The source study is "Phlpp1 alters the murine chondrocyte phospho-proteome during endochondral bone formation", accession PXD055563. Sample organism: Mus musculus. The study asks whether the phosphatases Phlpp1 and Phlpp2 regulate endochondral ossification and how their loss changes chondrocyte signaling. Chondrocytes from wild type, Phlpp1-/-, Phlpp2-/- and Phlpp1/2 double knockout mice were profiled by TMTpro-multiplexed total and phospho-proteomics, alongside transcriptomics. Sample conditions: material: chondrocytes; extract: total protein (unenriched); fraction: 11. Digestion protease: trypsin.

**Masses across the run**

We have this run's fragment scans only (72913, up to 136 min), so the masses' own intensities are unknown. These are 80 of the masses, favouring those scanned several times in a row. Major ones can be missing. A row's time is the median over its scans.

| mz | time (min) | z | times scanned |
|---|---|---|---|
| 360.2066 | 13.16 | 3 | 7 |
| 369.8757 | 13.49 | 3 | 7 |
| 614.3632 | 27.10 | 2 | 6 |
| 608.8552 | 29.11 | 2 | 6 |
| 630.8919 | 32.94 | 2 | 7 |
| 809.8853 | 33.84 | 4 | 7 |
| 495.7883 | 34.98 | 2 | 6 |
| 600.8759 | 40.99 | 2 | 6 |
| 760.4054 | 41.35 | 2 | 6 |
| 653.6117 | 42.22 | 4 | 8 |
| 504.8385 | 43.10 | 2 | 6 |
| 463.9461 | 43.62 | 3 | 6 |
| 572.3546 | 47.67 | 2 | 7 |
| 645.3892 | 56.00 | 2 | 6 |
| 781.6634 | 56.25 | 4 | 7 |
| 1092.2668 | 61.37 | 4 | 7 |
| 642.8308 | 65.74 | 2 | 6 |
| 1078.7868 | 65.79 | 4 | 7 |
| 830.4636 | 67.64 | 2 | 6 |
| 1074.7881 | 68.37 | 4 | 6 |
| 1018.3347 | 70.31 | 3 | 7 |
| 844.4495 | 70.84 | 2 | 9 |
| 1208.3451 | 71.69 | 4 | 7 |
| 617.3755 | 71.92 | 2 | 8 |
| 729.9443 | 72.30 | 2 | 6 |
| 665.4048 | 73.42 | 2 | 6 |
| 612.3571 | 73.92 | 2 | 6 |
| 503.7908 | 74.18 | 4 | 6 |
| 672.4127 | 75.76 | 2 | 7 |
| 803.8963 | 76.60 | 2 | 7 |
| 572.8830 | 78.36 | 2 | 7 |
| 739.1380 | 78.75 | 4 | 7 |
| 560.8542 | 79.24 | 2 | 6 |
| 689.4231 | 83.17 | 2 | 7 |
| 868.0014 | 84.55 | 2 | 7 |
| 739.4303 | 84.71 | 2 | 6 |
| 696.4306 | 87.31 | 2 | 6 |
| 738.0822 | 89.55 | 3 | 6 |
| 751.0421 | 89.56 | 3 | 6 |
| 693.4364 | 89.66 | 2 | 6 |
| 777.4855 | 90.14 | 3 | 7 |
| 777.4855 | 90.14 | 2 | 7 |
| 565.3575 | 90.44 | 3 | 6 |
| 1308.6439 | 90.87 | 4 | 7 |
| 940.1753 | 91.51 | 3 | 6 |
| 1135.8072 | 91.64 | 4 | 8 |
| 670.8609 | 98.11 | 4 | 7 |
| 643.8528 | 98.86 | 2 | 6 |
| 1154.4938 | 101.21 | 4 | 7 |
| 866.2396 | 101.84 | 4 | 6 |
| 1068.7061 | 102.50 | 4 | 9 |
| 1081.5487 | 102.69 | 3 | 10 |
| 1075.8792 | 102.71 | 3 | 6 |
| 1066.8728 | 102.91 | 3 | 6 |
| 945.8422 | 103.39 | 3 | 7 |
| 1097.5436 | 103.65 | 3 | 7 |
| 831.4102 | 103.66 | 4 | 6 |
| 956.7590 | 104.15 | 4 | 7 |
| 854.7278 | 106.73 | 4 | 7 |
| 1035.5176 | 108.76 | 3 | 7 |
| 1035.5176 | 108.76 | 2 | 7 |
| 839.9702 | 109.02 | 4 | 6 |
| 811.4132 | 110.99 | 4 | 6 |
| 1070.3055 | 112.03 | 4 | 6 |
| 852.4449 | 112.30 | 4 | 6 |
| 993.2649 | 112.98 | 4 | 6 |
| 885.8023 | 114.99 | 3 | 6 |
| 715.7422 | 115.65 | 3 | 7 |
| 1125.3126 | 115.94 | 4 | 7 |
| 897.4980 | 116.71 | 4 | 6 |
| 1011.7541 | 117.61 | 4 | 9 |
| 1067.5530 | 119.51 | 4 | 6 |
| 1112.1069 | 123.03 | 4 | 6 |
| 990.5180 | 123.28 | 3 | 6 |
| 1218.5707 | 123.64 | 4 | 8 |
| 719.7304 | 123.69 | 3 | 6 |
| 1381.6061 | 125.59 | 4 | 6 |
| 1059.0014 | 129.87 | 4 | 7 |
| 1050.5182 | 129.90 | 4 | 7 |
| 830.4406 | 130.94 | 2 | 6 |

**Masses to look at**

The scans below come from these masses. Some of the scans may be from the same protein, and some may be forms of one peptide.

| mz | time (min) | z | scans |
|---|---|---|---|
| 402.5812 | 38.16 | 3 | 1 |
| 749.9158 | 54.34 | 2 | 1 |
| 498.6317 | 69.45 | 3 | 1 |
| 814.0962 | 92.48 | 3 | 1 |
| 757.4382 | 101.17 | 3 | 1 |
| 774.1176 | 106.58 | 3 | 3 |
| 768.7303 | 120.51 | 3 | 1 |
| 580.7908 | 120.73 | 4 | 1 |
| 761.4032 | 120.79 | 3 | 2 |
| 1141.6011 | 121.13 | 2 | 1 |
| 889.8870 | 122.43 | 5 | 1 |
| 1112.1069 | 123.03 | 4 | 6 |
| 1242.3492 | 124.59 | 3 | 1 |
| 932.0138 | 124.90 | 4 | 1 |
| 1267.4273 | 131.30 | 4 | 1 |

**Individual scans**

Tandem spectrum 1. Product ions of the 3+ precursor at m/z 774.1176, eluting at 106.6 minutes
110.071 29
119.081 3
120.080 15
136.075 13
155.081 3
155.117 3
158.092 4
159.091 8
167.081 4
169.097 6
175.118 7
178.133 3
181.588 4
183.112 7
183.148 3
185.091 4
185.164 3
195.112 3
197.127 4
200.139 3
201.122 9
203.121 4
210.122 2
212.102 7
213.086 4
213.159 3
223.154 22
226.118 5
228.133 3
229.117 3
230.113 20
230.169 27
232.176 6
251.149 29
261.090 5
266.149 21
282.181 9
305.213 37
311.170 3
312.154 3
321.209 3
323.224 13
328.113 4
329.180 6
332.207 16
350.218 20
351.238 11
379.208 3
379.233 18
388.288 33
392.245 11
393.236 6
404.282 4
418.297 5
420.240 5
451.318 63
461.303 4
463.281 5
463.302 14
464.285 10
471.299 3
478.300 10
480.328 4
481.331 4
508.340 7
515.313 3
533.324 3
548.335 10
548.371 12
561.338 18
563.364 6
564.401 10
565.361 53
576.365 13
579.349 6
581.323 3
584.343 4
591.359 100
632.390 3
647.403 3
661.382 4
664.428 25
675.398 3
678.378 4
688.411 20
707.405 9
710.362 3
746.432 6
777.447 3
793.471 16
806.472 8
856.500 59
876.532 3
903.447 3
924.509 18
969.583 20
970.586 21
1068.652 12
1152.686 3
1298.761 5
Candidate peptides:
1. HIVLQPPAIVTQVMEVNK(tmtpro) | near certain, 99%
Assignments:
- 110.071: immonium H
- 169.097: PA internal
- 183.112: VT-18 internal
- 185.164: IV-28 internal
- 195.112: PP internal
- 200.139: QV-28 internal
- 201.122: VT internal
- 212.102: TQ-18 internal
- 213.159: IV internal
- 223.154: a2
- 226.118: QP internal
- 228.133: QV internal
- 229.117: EV internal
- 230.113: TQ internal
- 251.149: b2
- 261.090: ME internal
- 266.149: PPA internal
- 282.181: PAI internal
- 305.213: whole tag
- 311.170: VTQ-18 internal
- 329.180: VTQ internal
- 332.207: b3-18
- 350.218: b3
- 379.233: PPAI internal
- 393.236: b7^2
- 420.240: b8-17^2
- 451.318: y1
- 463.302: b4
- 478.300: PPAIV internal
- 548.335: y2-17
- 563.364: a5
- 565.361: y2
- 579.349: PPAIVT internal
- 591.359: b5
- 647.403: y3-17
- 664.428: y3
- 688.411: b6
- 793.471: y4
- 856.500: b8
- 924.509: y5
- 969.583: b9
- 970.586: b9 isotope
- 1068.652: b10

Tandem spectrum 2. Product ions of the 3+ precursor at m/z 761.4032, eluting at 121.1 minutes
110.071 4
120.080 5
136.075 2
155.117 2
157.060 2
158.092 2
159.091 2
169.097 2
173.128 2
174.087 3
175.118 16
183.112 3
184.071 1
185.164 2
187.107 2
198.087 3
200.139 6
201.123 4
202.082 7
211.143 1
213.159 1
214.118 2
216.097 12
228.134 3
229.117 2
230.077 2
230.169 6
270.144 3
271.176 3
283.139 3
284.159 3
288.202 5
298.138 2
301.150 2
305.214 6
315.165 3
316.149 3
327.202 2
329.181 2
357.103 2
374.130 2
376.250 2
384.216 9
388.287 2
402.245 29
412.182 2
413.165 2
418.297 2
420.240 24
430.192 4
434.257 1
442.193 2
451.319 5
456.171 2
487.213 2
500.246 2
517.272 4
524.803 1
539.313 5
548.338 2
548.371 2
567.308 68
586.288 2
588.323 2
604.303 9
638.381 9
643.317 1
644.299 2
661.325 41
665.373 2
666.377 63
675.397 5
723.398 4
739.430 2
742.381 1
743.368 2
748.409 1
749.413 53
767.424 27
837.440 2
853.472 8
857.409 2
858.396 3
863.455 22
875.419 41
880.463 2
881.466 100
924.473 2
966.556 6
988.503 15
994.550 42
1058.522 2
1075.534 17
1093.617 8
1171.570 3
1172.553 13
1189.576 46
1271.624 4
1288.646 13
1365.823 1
Candidate peptides:
1. (tmtpro)-DFVTNLVNSLDVGSDNIR | near certain, 99%
Assignments:
- 120.080: immonium F
- 158.092: y1-17
- 173.128: VT-28 internal
- 174.087: NS-28 internal
- 175.118: y1
- 183.112: VT-18 internal
- 184.071: NS-18 internal
- 185.164: LV-28 internal
- 198.087: TN-18 internal
- 200.139: NL-28 internal
- 201.123: VT internal
- 202.082: NS internal
- 213.159: LV internal
- 214.118: VN internal
- 216.097: TN internal
- 228.134: NL internal
- 229.117: LD internal
- 230.077: DN internal
- 271.176: y2-17
- 283.139: VNS-18 internal
- 288.202: y2
- 298.138: SLD-18 internal
- 301.150: VNS internal
- 305.214: whole tag
- 315.165: VTN internal
- 316.149: SLD internal
- 327.202: NLV internal
- 329.181: TNL internal
- 374.130: GSDN internal
- 402.245: y3
- 420.240: b1
- 430.192: NSLD internal
- 500.246: y4-17
- 517.272: y4
- 539.313: a2
- 567.308: b2
- 586.288: y5-18
- 604.303: y5
- 638.381: a3
- 643.317: y6-18
- 644.299: y6-17
- 661.325: y6
- 666.377: b3
- 739.430: a4
- 742.381: y7-18
- 743.368: y7-17
- 749.413: b4-18
- 767.424: b4
- 853.472: a5
- 857.409: y8-18
- 858.396: y8-17
- 863.455: b5-18
- 875.419: y8
- 881.466: b5
- 966.556: a6
- 988.503: y9
- 994.550: b6
- 1075.534: y10
- 1093.617: b7
- 1171.570: y11-18
- 1172.553: y11-17
- 1189.576: y11
- 1271.624: y12-17
- 1288.646: y12

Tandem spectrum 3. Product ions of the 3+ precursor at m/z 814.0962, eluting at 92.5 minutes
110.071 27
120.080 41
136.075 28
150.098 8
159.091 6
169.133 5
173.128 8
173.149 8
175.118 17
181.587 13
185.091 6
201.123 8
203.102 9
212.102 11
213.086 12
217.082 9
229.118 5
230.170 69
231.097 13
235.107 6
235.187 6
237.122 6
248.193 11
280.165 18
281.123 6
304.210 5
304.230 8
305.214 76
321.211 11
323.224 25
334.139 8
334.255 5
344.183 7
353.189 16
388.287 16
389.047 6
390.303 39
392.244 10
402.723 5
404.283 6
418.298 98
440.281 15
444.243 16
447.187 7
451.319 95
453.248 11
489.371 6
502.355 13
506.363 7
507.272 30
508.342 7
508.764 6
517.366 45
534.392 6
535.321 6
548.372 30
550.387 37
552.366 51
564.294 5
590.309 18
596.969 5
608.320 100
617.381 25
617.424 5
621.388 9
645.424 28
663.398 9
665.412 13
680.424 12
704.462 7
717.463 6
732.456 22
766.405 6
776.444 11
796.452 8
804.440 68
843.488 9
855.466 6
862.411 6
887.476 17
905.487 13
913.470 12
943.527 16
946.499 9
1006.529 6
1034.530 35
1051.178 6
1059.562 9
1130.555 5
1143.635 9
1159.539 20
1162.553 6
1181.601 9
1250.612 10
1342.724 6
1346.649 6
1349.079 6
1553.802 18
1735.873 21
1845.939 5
Candidate peptides:
1. (tmtpro)-SDTPVTEFSLDTYQTK(tmtpro) | near certain, 99%
Assignments:
- 120.080: immonium F
- 136.075: immonium Y
- 305.214: whole tag
- 392.244: b1
- 451.319: y1
- 507.272: b2
- 552.366: y2
- 590.309: b3-18
- 608.320: b3
- 663.398: y3-17
- 680.424: y3
- 776.444: a5
- 804.440: b5
- 843.488: y4
- 887.476: b6-18
- 905.487: b6
- 1006.529: a7
- 1034.530: b7
- 1059.562: y6
- 1181.601: b8
- 1250.612: b9-18

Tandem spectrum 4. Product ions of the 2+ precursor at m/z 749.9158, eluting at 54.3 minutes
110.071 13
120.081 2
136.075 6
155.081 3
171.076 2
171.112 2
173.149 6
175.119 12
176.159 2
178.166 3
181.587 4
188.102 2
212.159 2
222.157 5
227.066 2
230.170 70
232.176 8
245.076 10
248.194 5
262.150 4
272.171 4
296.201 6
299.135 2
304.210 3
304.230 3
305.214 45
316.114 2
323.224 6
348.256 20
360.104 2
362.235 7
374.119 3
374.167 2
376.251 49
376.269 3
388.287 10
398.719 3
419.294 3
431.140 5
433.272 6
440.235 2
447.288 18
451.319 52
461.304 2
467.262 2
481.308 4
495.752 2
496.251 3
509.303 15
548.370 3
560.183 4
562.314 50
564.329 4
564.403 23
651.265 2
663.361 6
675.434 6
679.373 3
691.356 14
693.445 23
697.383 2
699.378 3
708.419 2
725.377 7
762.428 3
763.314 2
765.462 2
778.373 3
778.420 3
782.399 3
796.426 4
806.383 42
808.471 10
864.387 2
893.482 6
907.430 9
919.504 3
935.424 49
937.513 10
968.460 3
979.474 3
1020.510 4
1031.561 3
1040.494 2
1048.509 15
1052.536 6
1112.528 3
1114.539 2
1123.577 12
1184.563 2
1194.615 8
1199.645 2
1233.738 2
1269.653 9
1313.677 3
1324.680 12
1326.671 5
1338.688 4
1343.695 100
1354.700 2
Candidate peptides:
1. (tmtpro)-AADEDELK(tmtpro) | near certain, 99%
Assignments:
- 227.066: DE-18 internal
- 245.076: DE internal
- 305.214: whole tag
- 316.114: ADE internal
- 348.256: a1
- 360.104: DED internal
- 374.119: EDE internal
- 376.251: b1
- 419.294: a2
- 431.140: ADED internal
- 447.288: b2
- 451.319: y1
- 562.314: b3
- 564.403: y2
- 663.361: a4
- 675.434: y3-18
- 691.356: b4
- 693.445: y3
- 806.383: b5
- 808.471: y4
- 907.430: a6
- 919.504: y5-18
- 935.424: b6
- 937.513: y5
- 1020.510: a7
- 1048.509: b7
- 1052.536: y6
- 1123.577: y7

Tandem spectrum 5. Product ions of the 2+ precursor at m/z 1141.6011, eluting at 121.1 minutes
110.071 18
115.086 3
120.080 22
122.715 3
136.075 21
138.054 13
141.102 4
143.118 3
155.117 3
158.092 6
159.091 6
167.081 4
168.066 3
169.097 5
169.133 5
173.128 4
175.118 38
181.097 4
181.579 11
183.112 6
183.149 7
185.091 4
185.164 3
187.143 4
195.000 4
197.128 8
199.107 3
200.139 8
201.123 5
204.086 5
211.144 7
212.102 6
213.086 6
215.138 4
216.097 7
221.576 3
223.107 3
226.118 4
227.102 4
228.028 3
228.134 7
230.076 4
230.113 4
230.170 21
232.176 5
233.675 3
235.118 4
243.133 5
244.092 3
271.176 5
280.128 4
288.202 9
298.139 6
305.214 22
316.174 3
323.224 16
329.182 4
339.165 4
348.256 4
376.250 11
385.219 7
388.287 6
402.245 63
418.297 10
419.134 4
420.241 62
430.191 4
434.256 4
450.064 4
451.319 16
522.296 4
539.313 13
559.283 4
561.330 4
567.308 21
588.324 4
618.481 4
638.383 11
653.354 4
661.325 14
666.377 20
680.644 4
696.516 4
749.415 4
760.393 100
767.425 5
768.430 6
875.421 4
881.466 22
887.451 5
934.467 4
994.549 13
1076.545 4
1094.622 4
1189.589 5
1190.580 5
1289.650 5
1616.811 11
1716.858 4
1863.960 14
Same neutral mass as scan 2, at another charge and at about the same time. Recurring here: that scan's b5, b6, y1, y2, y3, y6, y8 and y11.
Candidate peptides:
1. (tmtpro)-DFVTNLVNSLDVGSDNIR | near certain, 99%
Assignments:
- 120.080: immonium F
- 158.092: y1-17
- 173.128: VT-28 internal
- 175.118: y1
- 183.112: VT-18 internal
- 200.139: NL-28 internal
- 201.123: VT internal
- 216.097: TN internal
- 228.134: NL internal
- 230.076: DN internal
- 271.176: y2-17
- 288.202: y2
- 305.214: whole tag
- 329.182: TNL internal
- 385.219: y3-17
- 402.245: y3
- 420.241: b1
- 430.191: NSLD internal
- 539.313: a2
- 567.308: b2
- 638.383: a3
- 661.325: y6
- 666.377: b3
- 749.415: b4-18
- 760.393: y7
- 767.425: b4
- 875.421: y8
- 881.466: b5
- 994.549: b6
- 1189.589: y11
- 1616.811: y15

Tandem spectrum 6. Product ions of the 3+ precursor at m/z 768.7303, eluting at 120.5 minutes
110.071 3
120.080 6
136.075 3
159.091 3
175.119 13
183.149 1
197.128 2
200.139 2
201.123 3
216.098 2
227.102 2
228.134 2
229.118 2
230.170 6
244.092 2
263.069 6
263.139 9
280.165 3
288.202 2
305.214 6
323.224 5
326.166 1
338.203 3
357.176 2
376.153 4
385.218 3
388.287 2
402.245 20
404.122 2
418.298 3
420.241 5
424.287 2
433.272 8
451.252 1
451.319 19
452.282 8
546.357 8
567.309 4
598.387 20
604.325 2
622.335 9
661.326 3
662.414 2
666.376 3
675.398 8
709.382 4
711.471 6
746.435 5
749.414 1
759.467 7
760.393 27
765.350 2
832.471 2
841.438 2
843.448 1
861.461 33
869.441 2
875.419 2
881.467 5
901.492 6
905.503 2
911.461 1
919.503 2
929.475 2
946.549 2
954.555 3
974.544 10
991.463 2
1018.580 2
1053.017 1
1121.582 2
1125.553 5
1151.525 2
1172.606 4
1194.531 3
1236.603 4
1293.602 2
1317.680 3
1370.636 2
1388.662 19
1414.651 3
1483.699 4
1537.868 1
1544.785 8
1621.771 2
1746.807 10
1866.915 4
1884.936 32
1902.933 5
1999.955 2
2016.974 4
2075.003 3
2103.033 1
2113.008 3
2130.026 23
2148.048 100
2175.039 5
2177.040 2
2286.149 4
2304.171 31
Against scan 2, this peptide measures about 21.98 Da heavier. Recurring here: scan 2's b1, b2, b3, b5, y1, y2, y3 and y6.
Candidate peptides:
1. (tmtpro)-DFVTNLVNSLDVGSDNIR plus a sodium ion in place of a proton (+21.982 Da), site not determined | very likely, 90%
Assignments:
- 120.080: immonium F
- 175.119: y1
- 288.202: y2
- 305.214: whole tag
- 385.218: y3-17
- 402.245: y3
- 420.241: b1
- 567.309: b2
- 661.326: y6
- 666.376: b3
- 749.414: b4-18
- 760.393: y7
- 869.441: y16^2
- 881.467: b5
- 1194.531: y11-17
- 1293.602: y12-17
- 1544.785: b11
- 1621.771: y15-17
- 1866.915: y17-18
- 1884.936: y17
- 1902.933: b15
- 1999.955: b16-17
- 2016.974: b16
- 2304.171: prec

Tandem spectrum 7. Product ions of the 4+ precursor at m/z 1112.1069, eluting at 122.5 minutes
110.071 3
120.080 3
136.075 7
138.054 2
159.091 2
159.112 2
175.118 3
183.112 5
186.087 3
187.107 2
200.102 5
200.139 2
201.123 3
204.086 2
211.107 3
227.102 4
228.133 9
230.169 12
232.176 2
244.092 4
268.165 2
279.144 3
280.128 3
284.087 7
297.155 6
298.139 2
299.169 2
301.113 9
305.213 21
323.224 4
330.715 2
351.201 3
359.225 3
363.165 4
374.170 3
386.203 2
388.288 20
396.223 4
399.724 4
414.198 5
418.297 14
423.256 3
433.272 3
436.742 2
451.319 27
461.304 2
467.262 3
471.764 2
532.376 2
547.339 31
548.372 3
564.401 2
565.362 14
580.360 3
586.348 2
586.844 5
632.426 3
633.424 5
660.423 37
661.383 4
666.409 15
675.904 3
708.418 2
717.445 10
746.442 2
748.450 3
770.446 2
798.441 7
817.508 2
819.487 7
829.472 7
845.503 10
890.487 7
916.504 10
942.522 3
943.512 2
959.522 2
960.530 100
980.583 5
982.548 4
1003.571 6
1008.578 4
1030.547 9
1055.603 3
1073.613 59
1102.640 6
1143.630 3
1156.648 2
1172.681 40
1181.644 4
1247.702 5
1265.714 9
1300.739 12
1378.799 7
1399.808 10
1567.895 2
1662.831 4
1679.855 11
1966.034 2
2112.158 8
Candidate peptides:
1. (tmtpro)-LEIGQDLVQVSVAQYADTVK(tmtpro)PEFYLNSYTNK(tmtpro) | near certain, 99%
Assignments:
- 120.080: immonium F
- 136.075: immonium Y
- 159.112: VS-28 internal
- 183.112: TV-18 internal
- 186.087: GQ internal
- 187.107: VS internal
- 200.102: AQ internal
- 200.139: VQ-28 internal
- 201.123: TV internal
- 227.102: PE internal
- 228.133: VQ internal
- 244.092: QD internal
- 299.169: IGQ internal
- 301.113: GQD internal
- 305.213: whole tag
- 363.165: AQY internal
- 374.170: PEF internal
- 386.203: SVAQ internal
- 414.198: IGQD internal
- 418.297: b1
- 451.319: y1
- 532.376: VK(tmtpro) internal
- 547.339: b2
- 565.362: y2
- 632.426: a3
- 633.424: TVK(tmtpro) internal
- 660.423: b3
- 666.409: y3
- 717.445: b4
- 748.450: DTVK(tmtpro) internal
- 817.508: a5
- 829.472: y4
- 845.503: b5
- 916.504: y5
- 942.522: b6-18
- 943.512: b6-17
- 960.530: b6
- 1030.547: y6
- 1055.603: b7-18
- 1073.613: b7
- 1143.630: y7
- 1156.648: y14^2
- 1172.681: b8
- 1300.739: b9
- 1399.808: b10
- 1567.895: b12-18
- 1662.831: y11-17
- 1679.855: y11
- 2112.158: y12

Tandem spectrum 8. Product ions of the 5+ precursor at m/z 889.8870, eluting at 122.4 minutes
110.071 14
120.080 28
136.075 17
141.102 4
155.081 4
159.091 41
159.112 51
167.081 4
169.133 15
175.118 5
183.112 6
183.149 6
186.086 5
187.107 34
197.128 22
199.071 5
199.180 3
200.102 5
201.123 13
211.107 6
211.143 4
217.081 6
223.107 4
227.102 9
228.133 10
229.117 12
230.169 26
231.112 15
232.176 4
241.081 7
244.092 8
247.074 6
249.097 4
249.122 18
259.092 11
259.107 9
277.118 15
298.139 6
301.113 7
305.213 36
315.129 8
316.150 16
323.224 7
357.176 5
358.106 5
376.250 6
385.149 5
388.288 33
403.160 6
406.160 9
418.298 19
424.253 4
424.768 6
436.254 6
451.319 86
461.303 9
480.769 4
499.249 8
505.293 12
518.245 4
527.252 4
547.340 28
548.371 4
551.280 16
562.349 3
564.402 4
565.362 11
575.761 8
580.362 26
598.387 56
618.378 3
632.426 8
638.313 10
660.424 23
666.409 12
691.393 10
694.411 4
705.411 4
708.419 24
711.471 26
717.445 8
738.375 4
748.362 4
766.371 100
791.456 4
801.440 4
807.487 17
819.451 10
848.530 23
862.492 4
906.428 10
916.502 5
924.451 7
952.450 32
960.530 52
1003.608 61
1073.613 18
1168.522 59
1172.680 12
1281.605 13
Same neutral mass as scan 7, in a different charge state and at about the same time. The peaks in common include that scan's b4, b6, b7, b8, y1, y2, y3 and y5.
Candidate peptides:
1. (tmtpro)-LEIGQDLVQVSVAQYADTVK(tmtpro)PEFYLNSYTNK(tmtpro) | very likely, 90%
Assignments:
- 120.080: immonium F
- 136.075: immonium Y
- 298.139: DTV-18 internal
- 301.113: GQD internal
- 305.213: whole tag
- 316.150: DTV internal
- 357.176: QDL internal
- 418.298: b1
- 451.319: y1
- 547.340: b2
- 565.362: y2
- 632.426: a3
- 660.424: b3
- 666.409: y3
- 717.445: b4
- 916.502: y5
- 960.530: b6
- 1073.613: b7
- 1172.680: b8

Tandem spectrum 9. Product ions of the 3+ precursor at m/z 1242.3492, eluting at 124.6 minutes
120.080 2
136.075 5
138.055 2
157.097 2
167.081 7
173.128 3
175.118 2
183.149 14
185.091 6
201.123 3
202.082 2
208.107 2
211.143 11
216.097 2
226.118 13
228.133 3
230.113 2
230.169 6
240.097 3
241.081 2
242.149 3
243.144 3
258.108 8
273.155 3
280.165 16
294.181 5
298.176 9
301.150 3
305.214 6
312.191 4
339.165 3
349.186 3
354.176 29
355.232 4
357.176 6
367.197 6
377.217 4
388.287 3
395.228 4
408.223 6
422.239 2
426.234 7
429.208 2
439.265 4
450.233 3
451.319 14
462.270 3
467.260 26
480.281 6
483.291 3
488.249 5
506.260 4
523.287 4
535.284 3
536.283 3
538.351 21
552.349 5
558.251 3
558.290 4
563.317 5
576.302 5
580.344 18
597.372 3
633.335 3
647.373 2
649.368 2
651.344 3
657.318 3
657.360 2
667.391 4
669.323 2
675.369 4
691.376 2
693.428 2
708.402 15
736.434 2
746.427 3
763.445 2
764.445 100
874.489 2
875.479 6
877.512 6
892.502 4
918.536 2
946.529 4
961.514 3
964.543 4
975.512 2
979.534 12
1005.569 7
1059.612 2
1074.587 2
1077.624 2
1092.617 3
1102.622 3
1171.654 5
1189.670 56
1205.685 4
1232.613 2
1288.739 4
Candidate peptides:
1. SLPSLPQQLIQPLTTYVSGGVQEVPLSQPESK(tmtpro) | very likely, 90%
Assignments:
- 136.075: immonium Y
- 157.097: GV internal
- 167.081: PS-18 internal
- 173.128: a2
- 183.149: LP-28 internal
- 185.091: PS internal
- 201.123: b2
- 202.082: SGG internal
- 211.143: LP internal
- 216.097: SQ internal
- 226.118: PQ internal
- 228.133: VQ internal
- 230.113: QE-28 internal
- 240.097: QE-18 internal
- 242.149: QL internal
- 258.108: QE internal
- 280.165: b3-18
- 294.181: PLT-18 internal
- 298.176: b3
- 301.150: VSGG internal
- 305.214: whole tag
- 312.191: PLT internal
- 339.165: VQE-18 internal
- 354.176: PQQ internal
- 355.232: QLI internal
- 357.176: VQE internal
- 367.197: b4-18
- 395.228: PSLP internal
- 426.234: SLPQ internal
- 451.319: y1
- 467.260: LPQQ internal
- 480.281: b5-18
- 483.291: QQLI internal
- 523.287: PSLPQ internal
- 538.351: y2
- 576.302: PLTTY internal
- 580.344: PQQLI internal
- 651.344: PSLPQQ internal
- 667.391: y3
- 675.369: PLTTYV internal
- 708.402: PQQLIQ internal
- 746.427: y4-18
- 764.445: y4
- 874.489: y5-18
- 875.479: y5-17
- 892.502: y5
- 946.529: b9-18
- 964.543: b9
- 979.534: y6
- 1059.612: b10-18
- 1077.624: b10
- 1092.617: y7
- 1171.654: y8-18
- 1189.670: y8
- 1205.685: b11
- 1288.739: y9

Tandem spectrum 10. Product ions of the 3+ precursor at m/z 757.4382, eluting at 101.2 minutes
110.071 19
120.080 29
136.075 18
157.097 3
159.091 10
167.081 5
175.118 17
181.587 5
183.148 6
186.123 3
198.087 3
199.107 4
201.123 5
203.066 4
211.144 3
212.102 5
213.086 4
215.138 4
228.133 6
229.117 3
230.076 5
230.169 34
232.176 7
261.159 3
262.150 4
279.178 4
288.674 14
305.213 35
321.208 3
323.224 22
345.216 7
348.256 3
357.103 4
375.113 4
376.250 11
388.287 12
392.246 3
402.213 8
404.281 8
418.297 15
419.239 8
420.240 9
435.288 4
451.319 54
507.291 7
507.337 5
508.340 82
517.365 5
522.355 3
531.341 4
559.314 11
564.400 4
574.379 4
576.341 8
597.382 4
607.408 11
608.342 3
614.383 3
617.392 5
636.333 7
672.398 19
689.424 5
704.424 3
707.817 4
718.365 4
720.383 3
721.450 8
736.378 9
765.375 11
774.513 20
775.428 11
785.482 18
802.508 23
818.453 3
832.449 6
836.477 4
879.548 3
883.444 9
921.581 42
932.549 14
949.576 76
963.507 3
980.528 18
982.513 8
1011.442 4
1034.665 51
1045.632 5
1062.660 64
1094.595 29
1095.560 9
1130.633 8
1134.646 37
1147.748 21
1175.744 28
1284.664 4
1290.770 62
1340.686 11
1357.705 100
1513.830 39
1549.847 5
Candidate peptides:
1. (tmtpro)-RDIIFLLDGSDNVGK(tmtpro) | near certain, 99%
Assignments:
- 120.080: immonium F
- 157.097: VG internal
- 201.123: DI-28 internal
- 203.066: SD internal
- 229.117: DI internal
- 230.076: DN internal
- 261.159: IF internal
- 288.674: b2^2
- 305.213: whole tag
- 345.216: b3^2
- 375.113: DGSD internal
- 451.319: y1
- 508.340: y2
- 559.314: b2-17
- 576.341: b2
- 607.408: y3
- 672.398: b3-17
- 689.424: b3
- 704.424: y4-17
- 721.450: y4
- 774.513: a4
- 775.428: b11^2
- 785.482: b4-17
- 802.508: b4
- 832.449: b12^2
- 836.477: y5
- 921.581: a5
- 932.549: b5-17
- 949.576: b5
- 963.507: y7-17
- 980.528: y7
- 1034.665: a6
- 1045.632: b6-17
- 1062.660: b6
- 1095.560: y8
- 1147.748: a7
- 1175.744: b7
- 1290.770: b8
- 1549.847: b11

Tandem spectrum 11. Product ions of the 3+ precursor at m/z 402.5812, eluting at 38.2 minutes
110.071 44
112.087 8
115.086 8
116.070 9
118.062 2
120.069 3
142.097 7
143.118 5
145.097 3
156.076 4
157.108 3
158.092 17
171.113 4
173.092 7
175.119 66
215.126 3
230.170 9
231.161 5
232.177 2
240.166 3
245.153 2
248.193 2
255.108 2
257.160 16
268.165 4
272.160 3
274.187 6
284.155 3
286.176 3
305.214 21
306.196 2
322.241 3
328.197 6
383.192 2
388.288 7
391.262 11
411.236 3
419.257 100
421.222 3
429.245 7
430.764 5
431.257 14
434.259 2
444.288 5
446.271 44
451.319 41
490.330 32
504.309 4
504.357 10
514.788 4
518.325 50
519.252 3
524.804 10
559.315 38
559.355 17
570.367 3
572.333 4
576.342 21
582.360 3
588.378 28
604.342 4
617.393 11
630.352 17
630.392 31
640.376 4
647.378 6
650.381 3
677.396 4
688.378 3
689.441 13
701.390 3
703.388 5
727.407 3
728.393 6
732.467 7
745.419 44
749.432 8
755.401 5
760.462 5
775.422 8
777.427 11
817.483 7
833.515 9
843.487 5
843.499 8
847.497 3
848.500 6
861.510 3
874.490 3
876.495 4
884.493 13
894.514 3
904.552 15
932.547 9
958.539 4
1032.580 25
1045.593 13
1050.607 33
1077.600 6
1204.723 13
Candidate peptides:
1. (tmtpro)-RDAITAVR | near certain, 99%
Assignments:
- 112.087: immonium R-17
- 157.108: y1-18
- 158.092: y1-17
- 175.119: y1
- 215.126: y4-17^2
- 231.161: b1^2
- 257.160: y2-17
- 268.165: AIT-18 internal
- 272.160: TAV internal
- 274.187: y2
- 286.176: AIT internal
- 305.214: whole tag
- 328.197: y3-17
- 429.245: y4-17
- 431.257: b5^2
- 446.271: y4
- 559.315: b2-17
- 559.355: y5
- 576.342: b2
- 630.352: b3-17
- 630.392: y6
- 647.378: b3
- 727.407: y7-18
- 728.393: y7-17
- 732.467: a4
- 745.419: y7
- 760.462: b4
- 833.515: a5
- 843.499: b5-18
- 861.510: b5
- 904.552: a6
- 932.547: b6

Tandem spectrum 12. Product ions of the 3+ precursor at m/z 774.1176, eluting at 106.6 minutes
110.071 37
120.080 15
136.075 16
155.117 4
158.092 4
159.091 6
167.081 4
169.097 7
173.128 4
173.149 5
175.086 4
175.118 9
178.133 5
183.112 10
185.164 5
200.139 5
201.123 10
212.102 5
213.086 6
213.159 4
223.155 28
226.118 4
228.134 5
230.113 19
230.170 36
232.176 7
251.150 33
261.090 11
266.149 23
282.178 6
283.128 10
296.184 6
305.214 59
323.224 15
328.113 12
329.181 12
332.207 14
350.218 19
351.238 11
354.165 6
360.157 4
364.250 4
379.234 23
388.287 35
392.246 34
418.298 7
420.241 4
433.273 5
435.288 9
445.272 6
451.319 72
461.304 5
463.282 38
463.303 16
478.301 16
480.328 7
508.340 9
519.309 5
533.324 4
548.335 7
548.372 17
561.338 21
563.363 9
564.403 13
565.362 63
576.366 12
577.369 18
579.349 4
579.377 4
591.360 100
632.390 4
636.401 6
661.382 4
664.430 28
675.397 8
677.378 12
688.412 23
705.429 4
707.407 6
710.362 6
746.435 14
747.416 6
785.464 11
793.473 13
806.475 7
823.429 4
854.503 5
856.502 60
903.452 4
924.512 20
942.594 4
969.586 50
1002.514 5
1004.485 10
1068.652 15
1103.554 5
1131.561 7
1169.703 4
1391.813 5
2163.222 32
Same precursor as scan 1 and at about the same time. Recurring here: scan 1's b8, b9, b10, y1, y2, y3, y4 and y5.
Candidate peptides:
1. HIVLQPPAIVTQVMEVNK(tmtpro) | near certain, 99%
Assignments:
- 110.071: immonium H
- 169.097: PA internal
- 173.128: VT-28 internal
- 183.112: VT-18 internal
- 185.164: IV-28 internal
- 200.139: QV-28 internal
- 201.123: VT internal
- 212.102: TQ-18 internal
- 213.159: IV internal
- 223.155: a2
- 226.118: QP internal
- 228.134: QV internal
- 230.113: TQ internal
- 251.150: b2
- 261.090: ME internal
- 266.149: PPA internal
- 282.178: PAI internal
- 296.184: b5^2
- 305.214: whole tag
- 329.181: VTQ internal
- 332.207: b3-18
- 350.218: b3
- 360.157: VME internal
- 379.234: PPAI internal
- 420.241: b8-17^2
- 451.319: y1
- 463.303: b4
- 478.301: PPAIV internal
- 548.335: y2-17
- 563.363: a5
- 565.362: y2
- 579.349: PPAIVT internal
- 591.360: b5
- 664.430: y3
- 688.412: b6
- 785.464: b7
- 793.473: y4
- 856.502: b8
- 924.512: y5
- 969.586: b9
- 1068.652: b10
- 1169.703: b11

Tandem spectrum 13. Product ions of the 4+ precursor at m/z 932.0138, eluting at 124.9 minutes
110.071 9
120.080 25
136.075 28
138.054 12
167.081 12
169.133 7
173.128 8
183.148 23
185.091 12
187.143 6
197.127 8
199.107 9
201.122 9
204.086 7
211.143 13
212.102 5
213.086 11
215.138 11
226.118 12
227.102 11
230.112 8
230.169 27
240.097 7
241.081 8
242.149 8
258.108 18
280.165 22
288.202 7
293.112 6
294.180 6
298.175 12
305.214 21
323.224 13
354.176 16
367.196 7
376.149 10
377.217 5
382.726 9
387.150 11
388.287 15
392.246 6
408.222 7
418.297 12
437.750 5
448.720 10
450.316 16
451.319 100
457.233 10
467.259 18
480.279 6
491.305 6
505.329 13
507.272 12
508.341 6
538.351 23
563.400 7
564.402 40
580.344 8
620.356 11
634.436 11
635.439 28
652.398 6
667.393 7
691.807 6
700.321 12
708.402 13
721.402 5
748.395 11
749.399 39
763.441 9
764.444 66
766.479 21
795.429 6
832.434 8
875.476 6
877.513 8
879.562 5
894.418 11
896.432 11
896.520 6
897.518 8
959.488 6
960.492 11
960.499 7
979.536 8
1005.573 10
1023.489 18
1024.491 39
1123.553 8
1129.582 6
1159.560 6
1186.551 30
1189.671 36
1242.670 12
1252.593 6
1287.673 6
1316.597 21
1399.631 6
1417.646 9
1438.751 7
Same neutral mass as scan 9, at another charge and at about the same time. Recurring here: scan 9's b2, b3, y1, y2, y3, y4, y6 and y8.
Candidate peptides:
1. SLPSLPQQLIQPLTTYVSGGVQEVPLSQPESK(tmtpro) | very likely, 90%
Assignments:
- 136.075: immonium Y
- 173.128: a2
- 201.122: b2
- 280.165: b3-18
- 298.175: b3
- 305.214: whole tag
- 354.176: PQQ internal
- 367.196: b4-18
- 382.726: y4^2
- 437.750: y5-18^2
- 451.319: y1
- 467.259: LPQQ internal
- 480.279: b5-18
- 538.351: y2
- 580.344: PQQLI internal
- 667.393: y3
- 708.402: PQQLIQ internal
- 764.444: y4
- 875.476: y5-17
- 979.536: y6
- 1189.671: y8

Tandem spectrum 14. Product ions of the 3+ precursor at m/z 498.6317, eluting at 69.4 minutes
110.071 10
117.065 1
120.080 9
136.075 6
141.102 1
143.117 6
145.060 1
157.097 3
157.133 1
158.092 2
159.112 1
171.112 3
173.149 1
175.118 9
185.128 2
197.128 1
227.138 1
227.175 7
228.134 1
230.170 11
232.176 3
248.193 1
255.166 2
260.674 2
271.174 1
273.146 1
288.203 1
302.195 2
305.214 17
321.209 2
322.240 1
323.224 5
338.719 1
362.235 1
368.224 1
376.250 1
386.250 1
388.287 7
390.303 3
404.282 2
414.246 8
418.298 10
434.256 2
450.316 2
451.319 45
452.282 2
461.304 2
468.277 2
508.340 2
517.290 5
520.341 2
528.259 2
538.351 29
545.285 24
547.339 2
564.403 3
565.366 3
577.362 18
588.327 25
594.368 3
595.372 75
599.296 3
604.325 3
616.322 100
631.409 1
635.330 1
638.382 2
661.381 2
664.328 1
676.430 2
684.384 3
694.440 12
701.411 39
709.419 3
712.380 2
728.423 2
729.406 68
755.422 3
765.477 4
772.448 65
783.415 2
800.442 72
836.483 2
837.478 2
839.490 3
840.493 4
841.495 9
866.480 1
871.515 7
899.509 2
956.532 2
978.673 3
Candidate peptides:
1. RGSIMALAVGSK(tmtpro) | near certain, 99%
Assignments:
- 117.065: GS-28 internal
- 143.117: AV-28 internal
- 145.060: GS internal
- 157.097: VG internal
- 157.133: AL-28 internal
- 171.112: AV internal
- 185.128: AL internal
- 228.134: AVG internal
- 260.674: y2-18^2
- 273.146: b5^2
- 305.214: whole tag
- 338.719: y4-18^2
- 386.250: a4
- 414.246: b4
- 451.319: y1
- 517.290: a5
- 520.341: y2-18
- 528.259: b5-17
- 538.351: y2
- 545.285: b5
- 577.362: y3-18
- 588.327: a6
- 595.372: y3
- 599.296: b6-17
- 616.322: b6
- 676.430: y4-18
- 694.440: y4
- 701.411: a7
- 712.380: b7-17
- 729.406: b7
- 765.477: y5
- 772.448: a8
- 783.415: b8-17
- 800.442: b8
- 871.515: a9
- 899.509: b9
- 956.532: b10

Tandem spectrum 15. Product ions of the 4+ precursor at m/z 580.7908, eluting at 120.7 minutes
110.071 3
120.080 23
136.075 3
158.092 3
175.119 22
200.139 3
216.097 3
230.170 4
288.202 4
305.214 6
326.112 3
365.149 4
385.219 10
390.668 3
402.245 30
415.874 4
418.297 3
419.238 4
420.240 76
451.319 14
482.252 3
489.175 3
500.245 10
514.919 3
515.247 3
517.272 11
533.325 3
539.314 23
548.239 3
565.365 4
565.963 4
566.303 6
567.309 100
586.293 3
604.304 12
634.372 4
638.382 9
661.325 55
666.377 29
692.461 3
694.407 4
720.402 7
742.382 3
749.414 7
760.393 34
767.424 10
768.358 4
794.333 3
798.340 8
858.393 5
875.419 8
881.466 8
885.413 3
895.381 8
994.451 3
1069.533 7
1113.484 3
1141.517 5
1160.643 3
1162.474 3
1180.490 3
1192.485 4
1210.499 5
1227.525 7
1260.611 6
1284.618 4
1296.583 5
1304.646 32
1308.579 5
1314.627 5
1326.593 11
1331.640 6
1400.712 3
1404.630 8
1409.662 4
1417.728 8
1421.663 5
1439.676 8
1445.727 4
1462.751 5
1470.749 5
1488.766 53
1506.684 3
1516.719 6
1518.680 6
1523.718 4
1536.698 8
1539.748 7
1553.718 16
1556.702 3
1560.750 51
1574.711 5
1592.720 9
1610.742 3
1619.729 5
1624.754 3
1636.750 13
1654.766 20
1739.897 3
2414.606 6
Candidate peptides: no reliable match

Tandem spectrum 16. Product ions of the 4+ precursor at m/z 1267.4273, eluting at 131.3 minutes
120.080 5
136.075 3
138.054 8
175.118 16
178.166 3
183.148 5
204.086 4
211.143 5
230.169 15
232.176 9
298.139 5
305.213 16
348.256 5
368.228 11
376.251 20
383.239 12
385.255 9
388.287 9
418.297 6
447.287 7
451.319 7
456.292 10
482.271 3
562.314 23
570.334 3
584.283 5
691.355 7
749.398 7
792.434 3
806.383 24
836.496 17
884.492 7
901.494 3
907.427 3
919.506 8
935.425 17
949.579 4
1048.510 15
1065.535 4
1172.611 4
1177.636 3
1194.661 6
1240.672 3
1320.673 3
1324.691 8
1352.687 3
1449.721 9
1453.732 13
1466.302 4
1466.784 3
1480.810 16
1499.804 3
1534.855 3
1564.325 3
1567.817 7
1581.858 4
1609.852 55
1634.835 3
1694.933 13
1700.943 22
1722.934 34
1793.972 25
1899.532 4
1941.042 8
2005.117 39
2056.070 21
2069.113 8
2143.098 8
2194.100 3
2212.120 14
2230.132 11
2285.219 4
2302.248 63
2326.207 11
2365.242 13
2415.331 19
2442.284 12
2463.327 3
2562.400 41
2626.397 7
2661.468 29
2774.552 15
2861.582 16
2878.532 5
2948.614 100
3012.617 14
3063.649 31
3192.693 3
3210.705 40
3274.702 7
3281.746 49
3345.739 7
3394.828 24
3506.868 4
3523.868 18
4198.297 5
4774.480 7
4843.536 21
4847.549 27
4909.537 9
Compared with scan 4, the neutral mass is about 3567.86 Da heavier. Shared peaks include that scan's b1, b2, b3, b4, b5, b6 and b7.
Candidate peptides:
1. (tmtpro)-AADEDELK(tmtpro)EIAFDSSLVFIPAEFRPAPLQNM(ox)LPSLMAPLR | very likely, 95%
Assignments:
- 120.080: immonium F
- 175.118: y1
- 298.139: PAE internal
- 305.213: whole tag
- 348.256: a1
- 368.228: y3-17
- 376.251: b1
- 385.255: y3
- 447.287: b2
- 456.292: y4
- 562.314: b3
- 691.355: b4
- 806.383: b5
- 884.492: y8
- 907.427: a6
- 935.425: b6
- 1048.510: b7
- 1194.661: y11-64
- 1480.810: b8
- 1499.804: y13
- 1581.858: a9
- 1609.852: b9
- 1694.933: a10
- 1700.943: y16-64
- 1722.934: b10
- 1793.972: b11
- 1941.042: b12
- 2056.070: b13
- 2143.098: b14
- 2212.120: b15-18
- 2230.132: b15
- 2326.207: b16-17
- 2365.242: y21
- 2442.284: b17

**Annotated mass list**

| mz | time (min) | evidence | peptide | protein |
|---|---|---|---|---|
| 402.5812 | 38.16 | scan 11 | (tmtpro)-RDAITAVR | Col6a3 |
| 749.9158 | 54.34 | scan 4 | (tmtpro)-AADEDELK(tmtpro) | Col6a3 |
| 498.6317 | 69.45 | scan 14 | RGSIMALAVGSK(tmtpro) | Col6a3 |
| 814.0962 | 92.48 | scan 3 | (tmtpro)-SDTPVTEFSLDTYQTK(tmtpro) | Col6a3 |
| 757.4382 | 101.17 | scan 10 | (tmtpro)-RDIIFLLDGSDNVGK(tmtpro) | Col6a3 |
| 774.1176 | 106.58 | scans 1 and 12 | HIVLQPPAIVTQVMEVNK(tmtpro) | Col6a3 |
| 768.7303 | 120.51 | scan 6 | (tmtpro)-DFVTNLVNSLDVGSDNIR with a sodium ion in place of a proton (+21.982 Da); the site is not settled | Col6a3 |
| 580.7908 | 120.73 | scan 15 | no label | - |
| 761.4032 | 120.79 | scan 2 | (tmtpro)-DFVTNLVNSLDVGSDNIR | Col6a3 |
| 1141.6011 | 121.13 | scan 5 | (tmtpro)-DFVTNLVNSLDVGSDNIR | Col6a3 |
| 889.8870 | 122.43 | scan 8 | (tmtpro)-LEIGQDLVQVSVAQYADTVK(tmtpro)PEFYLNSYTNK(tmtpro) | Col6a3 |
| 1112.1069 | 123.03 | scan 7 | (tmtpro)-LEIGQDLVQVSVAQYADTVK(tmtpro)PEFYLNSYTNK(tmtpro) | Col6a3 |
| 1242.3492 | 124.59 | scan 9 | SLPSLPQQLIQPLTTYVSGGVQEVPLSQPESK(tmtpro) | Col6a3 |
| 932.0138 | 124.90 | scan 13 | SLPSLPQQLIQPLTTYVSGGVQEVPLSQPESK(tmtpro) | Col6a3 |
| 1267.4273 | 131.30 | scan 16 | (tmtpro)-AADEDELK(tmtpro)EIAFDSSLVFIPAEFRPAPLQNM(ox)LPSLMAPLR | Col6a3 |

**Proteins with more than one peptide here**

- Scans 1, 2, 3, 4, 5, 6, 7, 8, 9, 10, 11, 12, 13, 14 and 16: 10 peptides of Collagen alpha-3(VI) chain (Col6a3, E9PWQ3). These scans cover residues 425-442, 474-512, 573-624, 637-651, 659-676, 683-698 and 803-834 of its 3284 residues.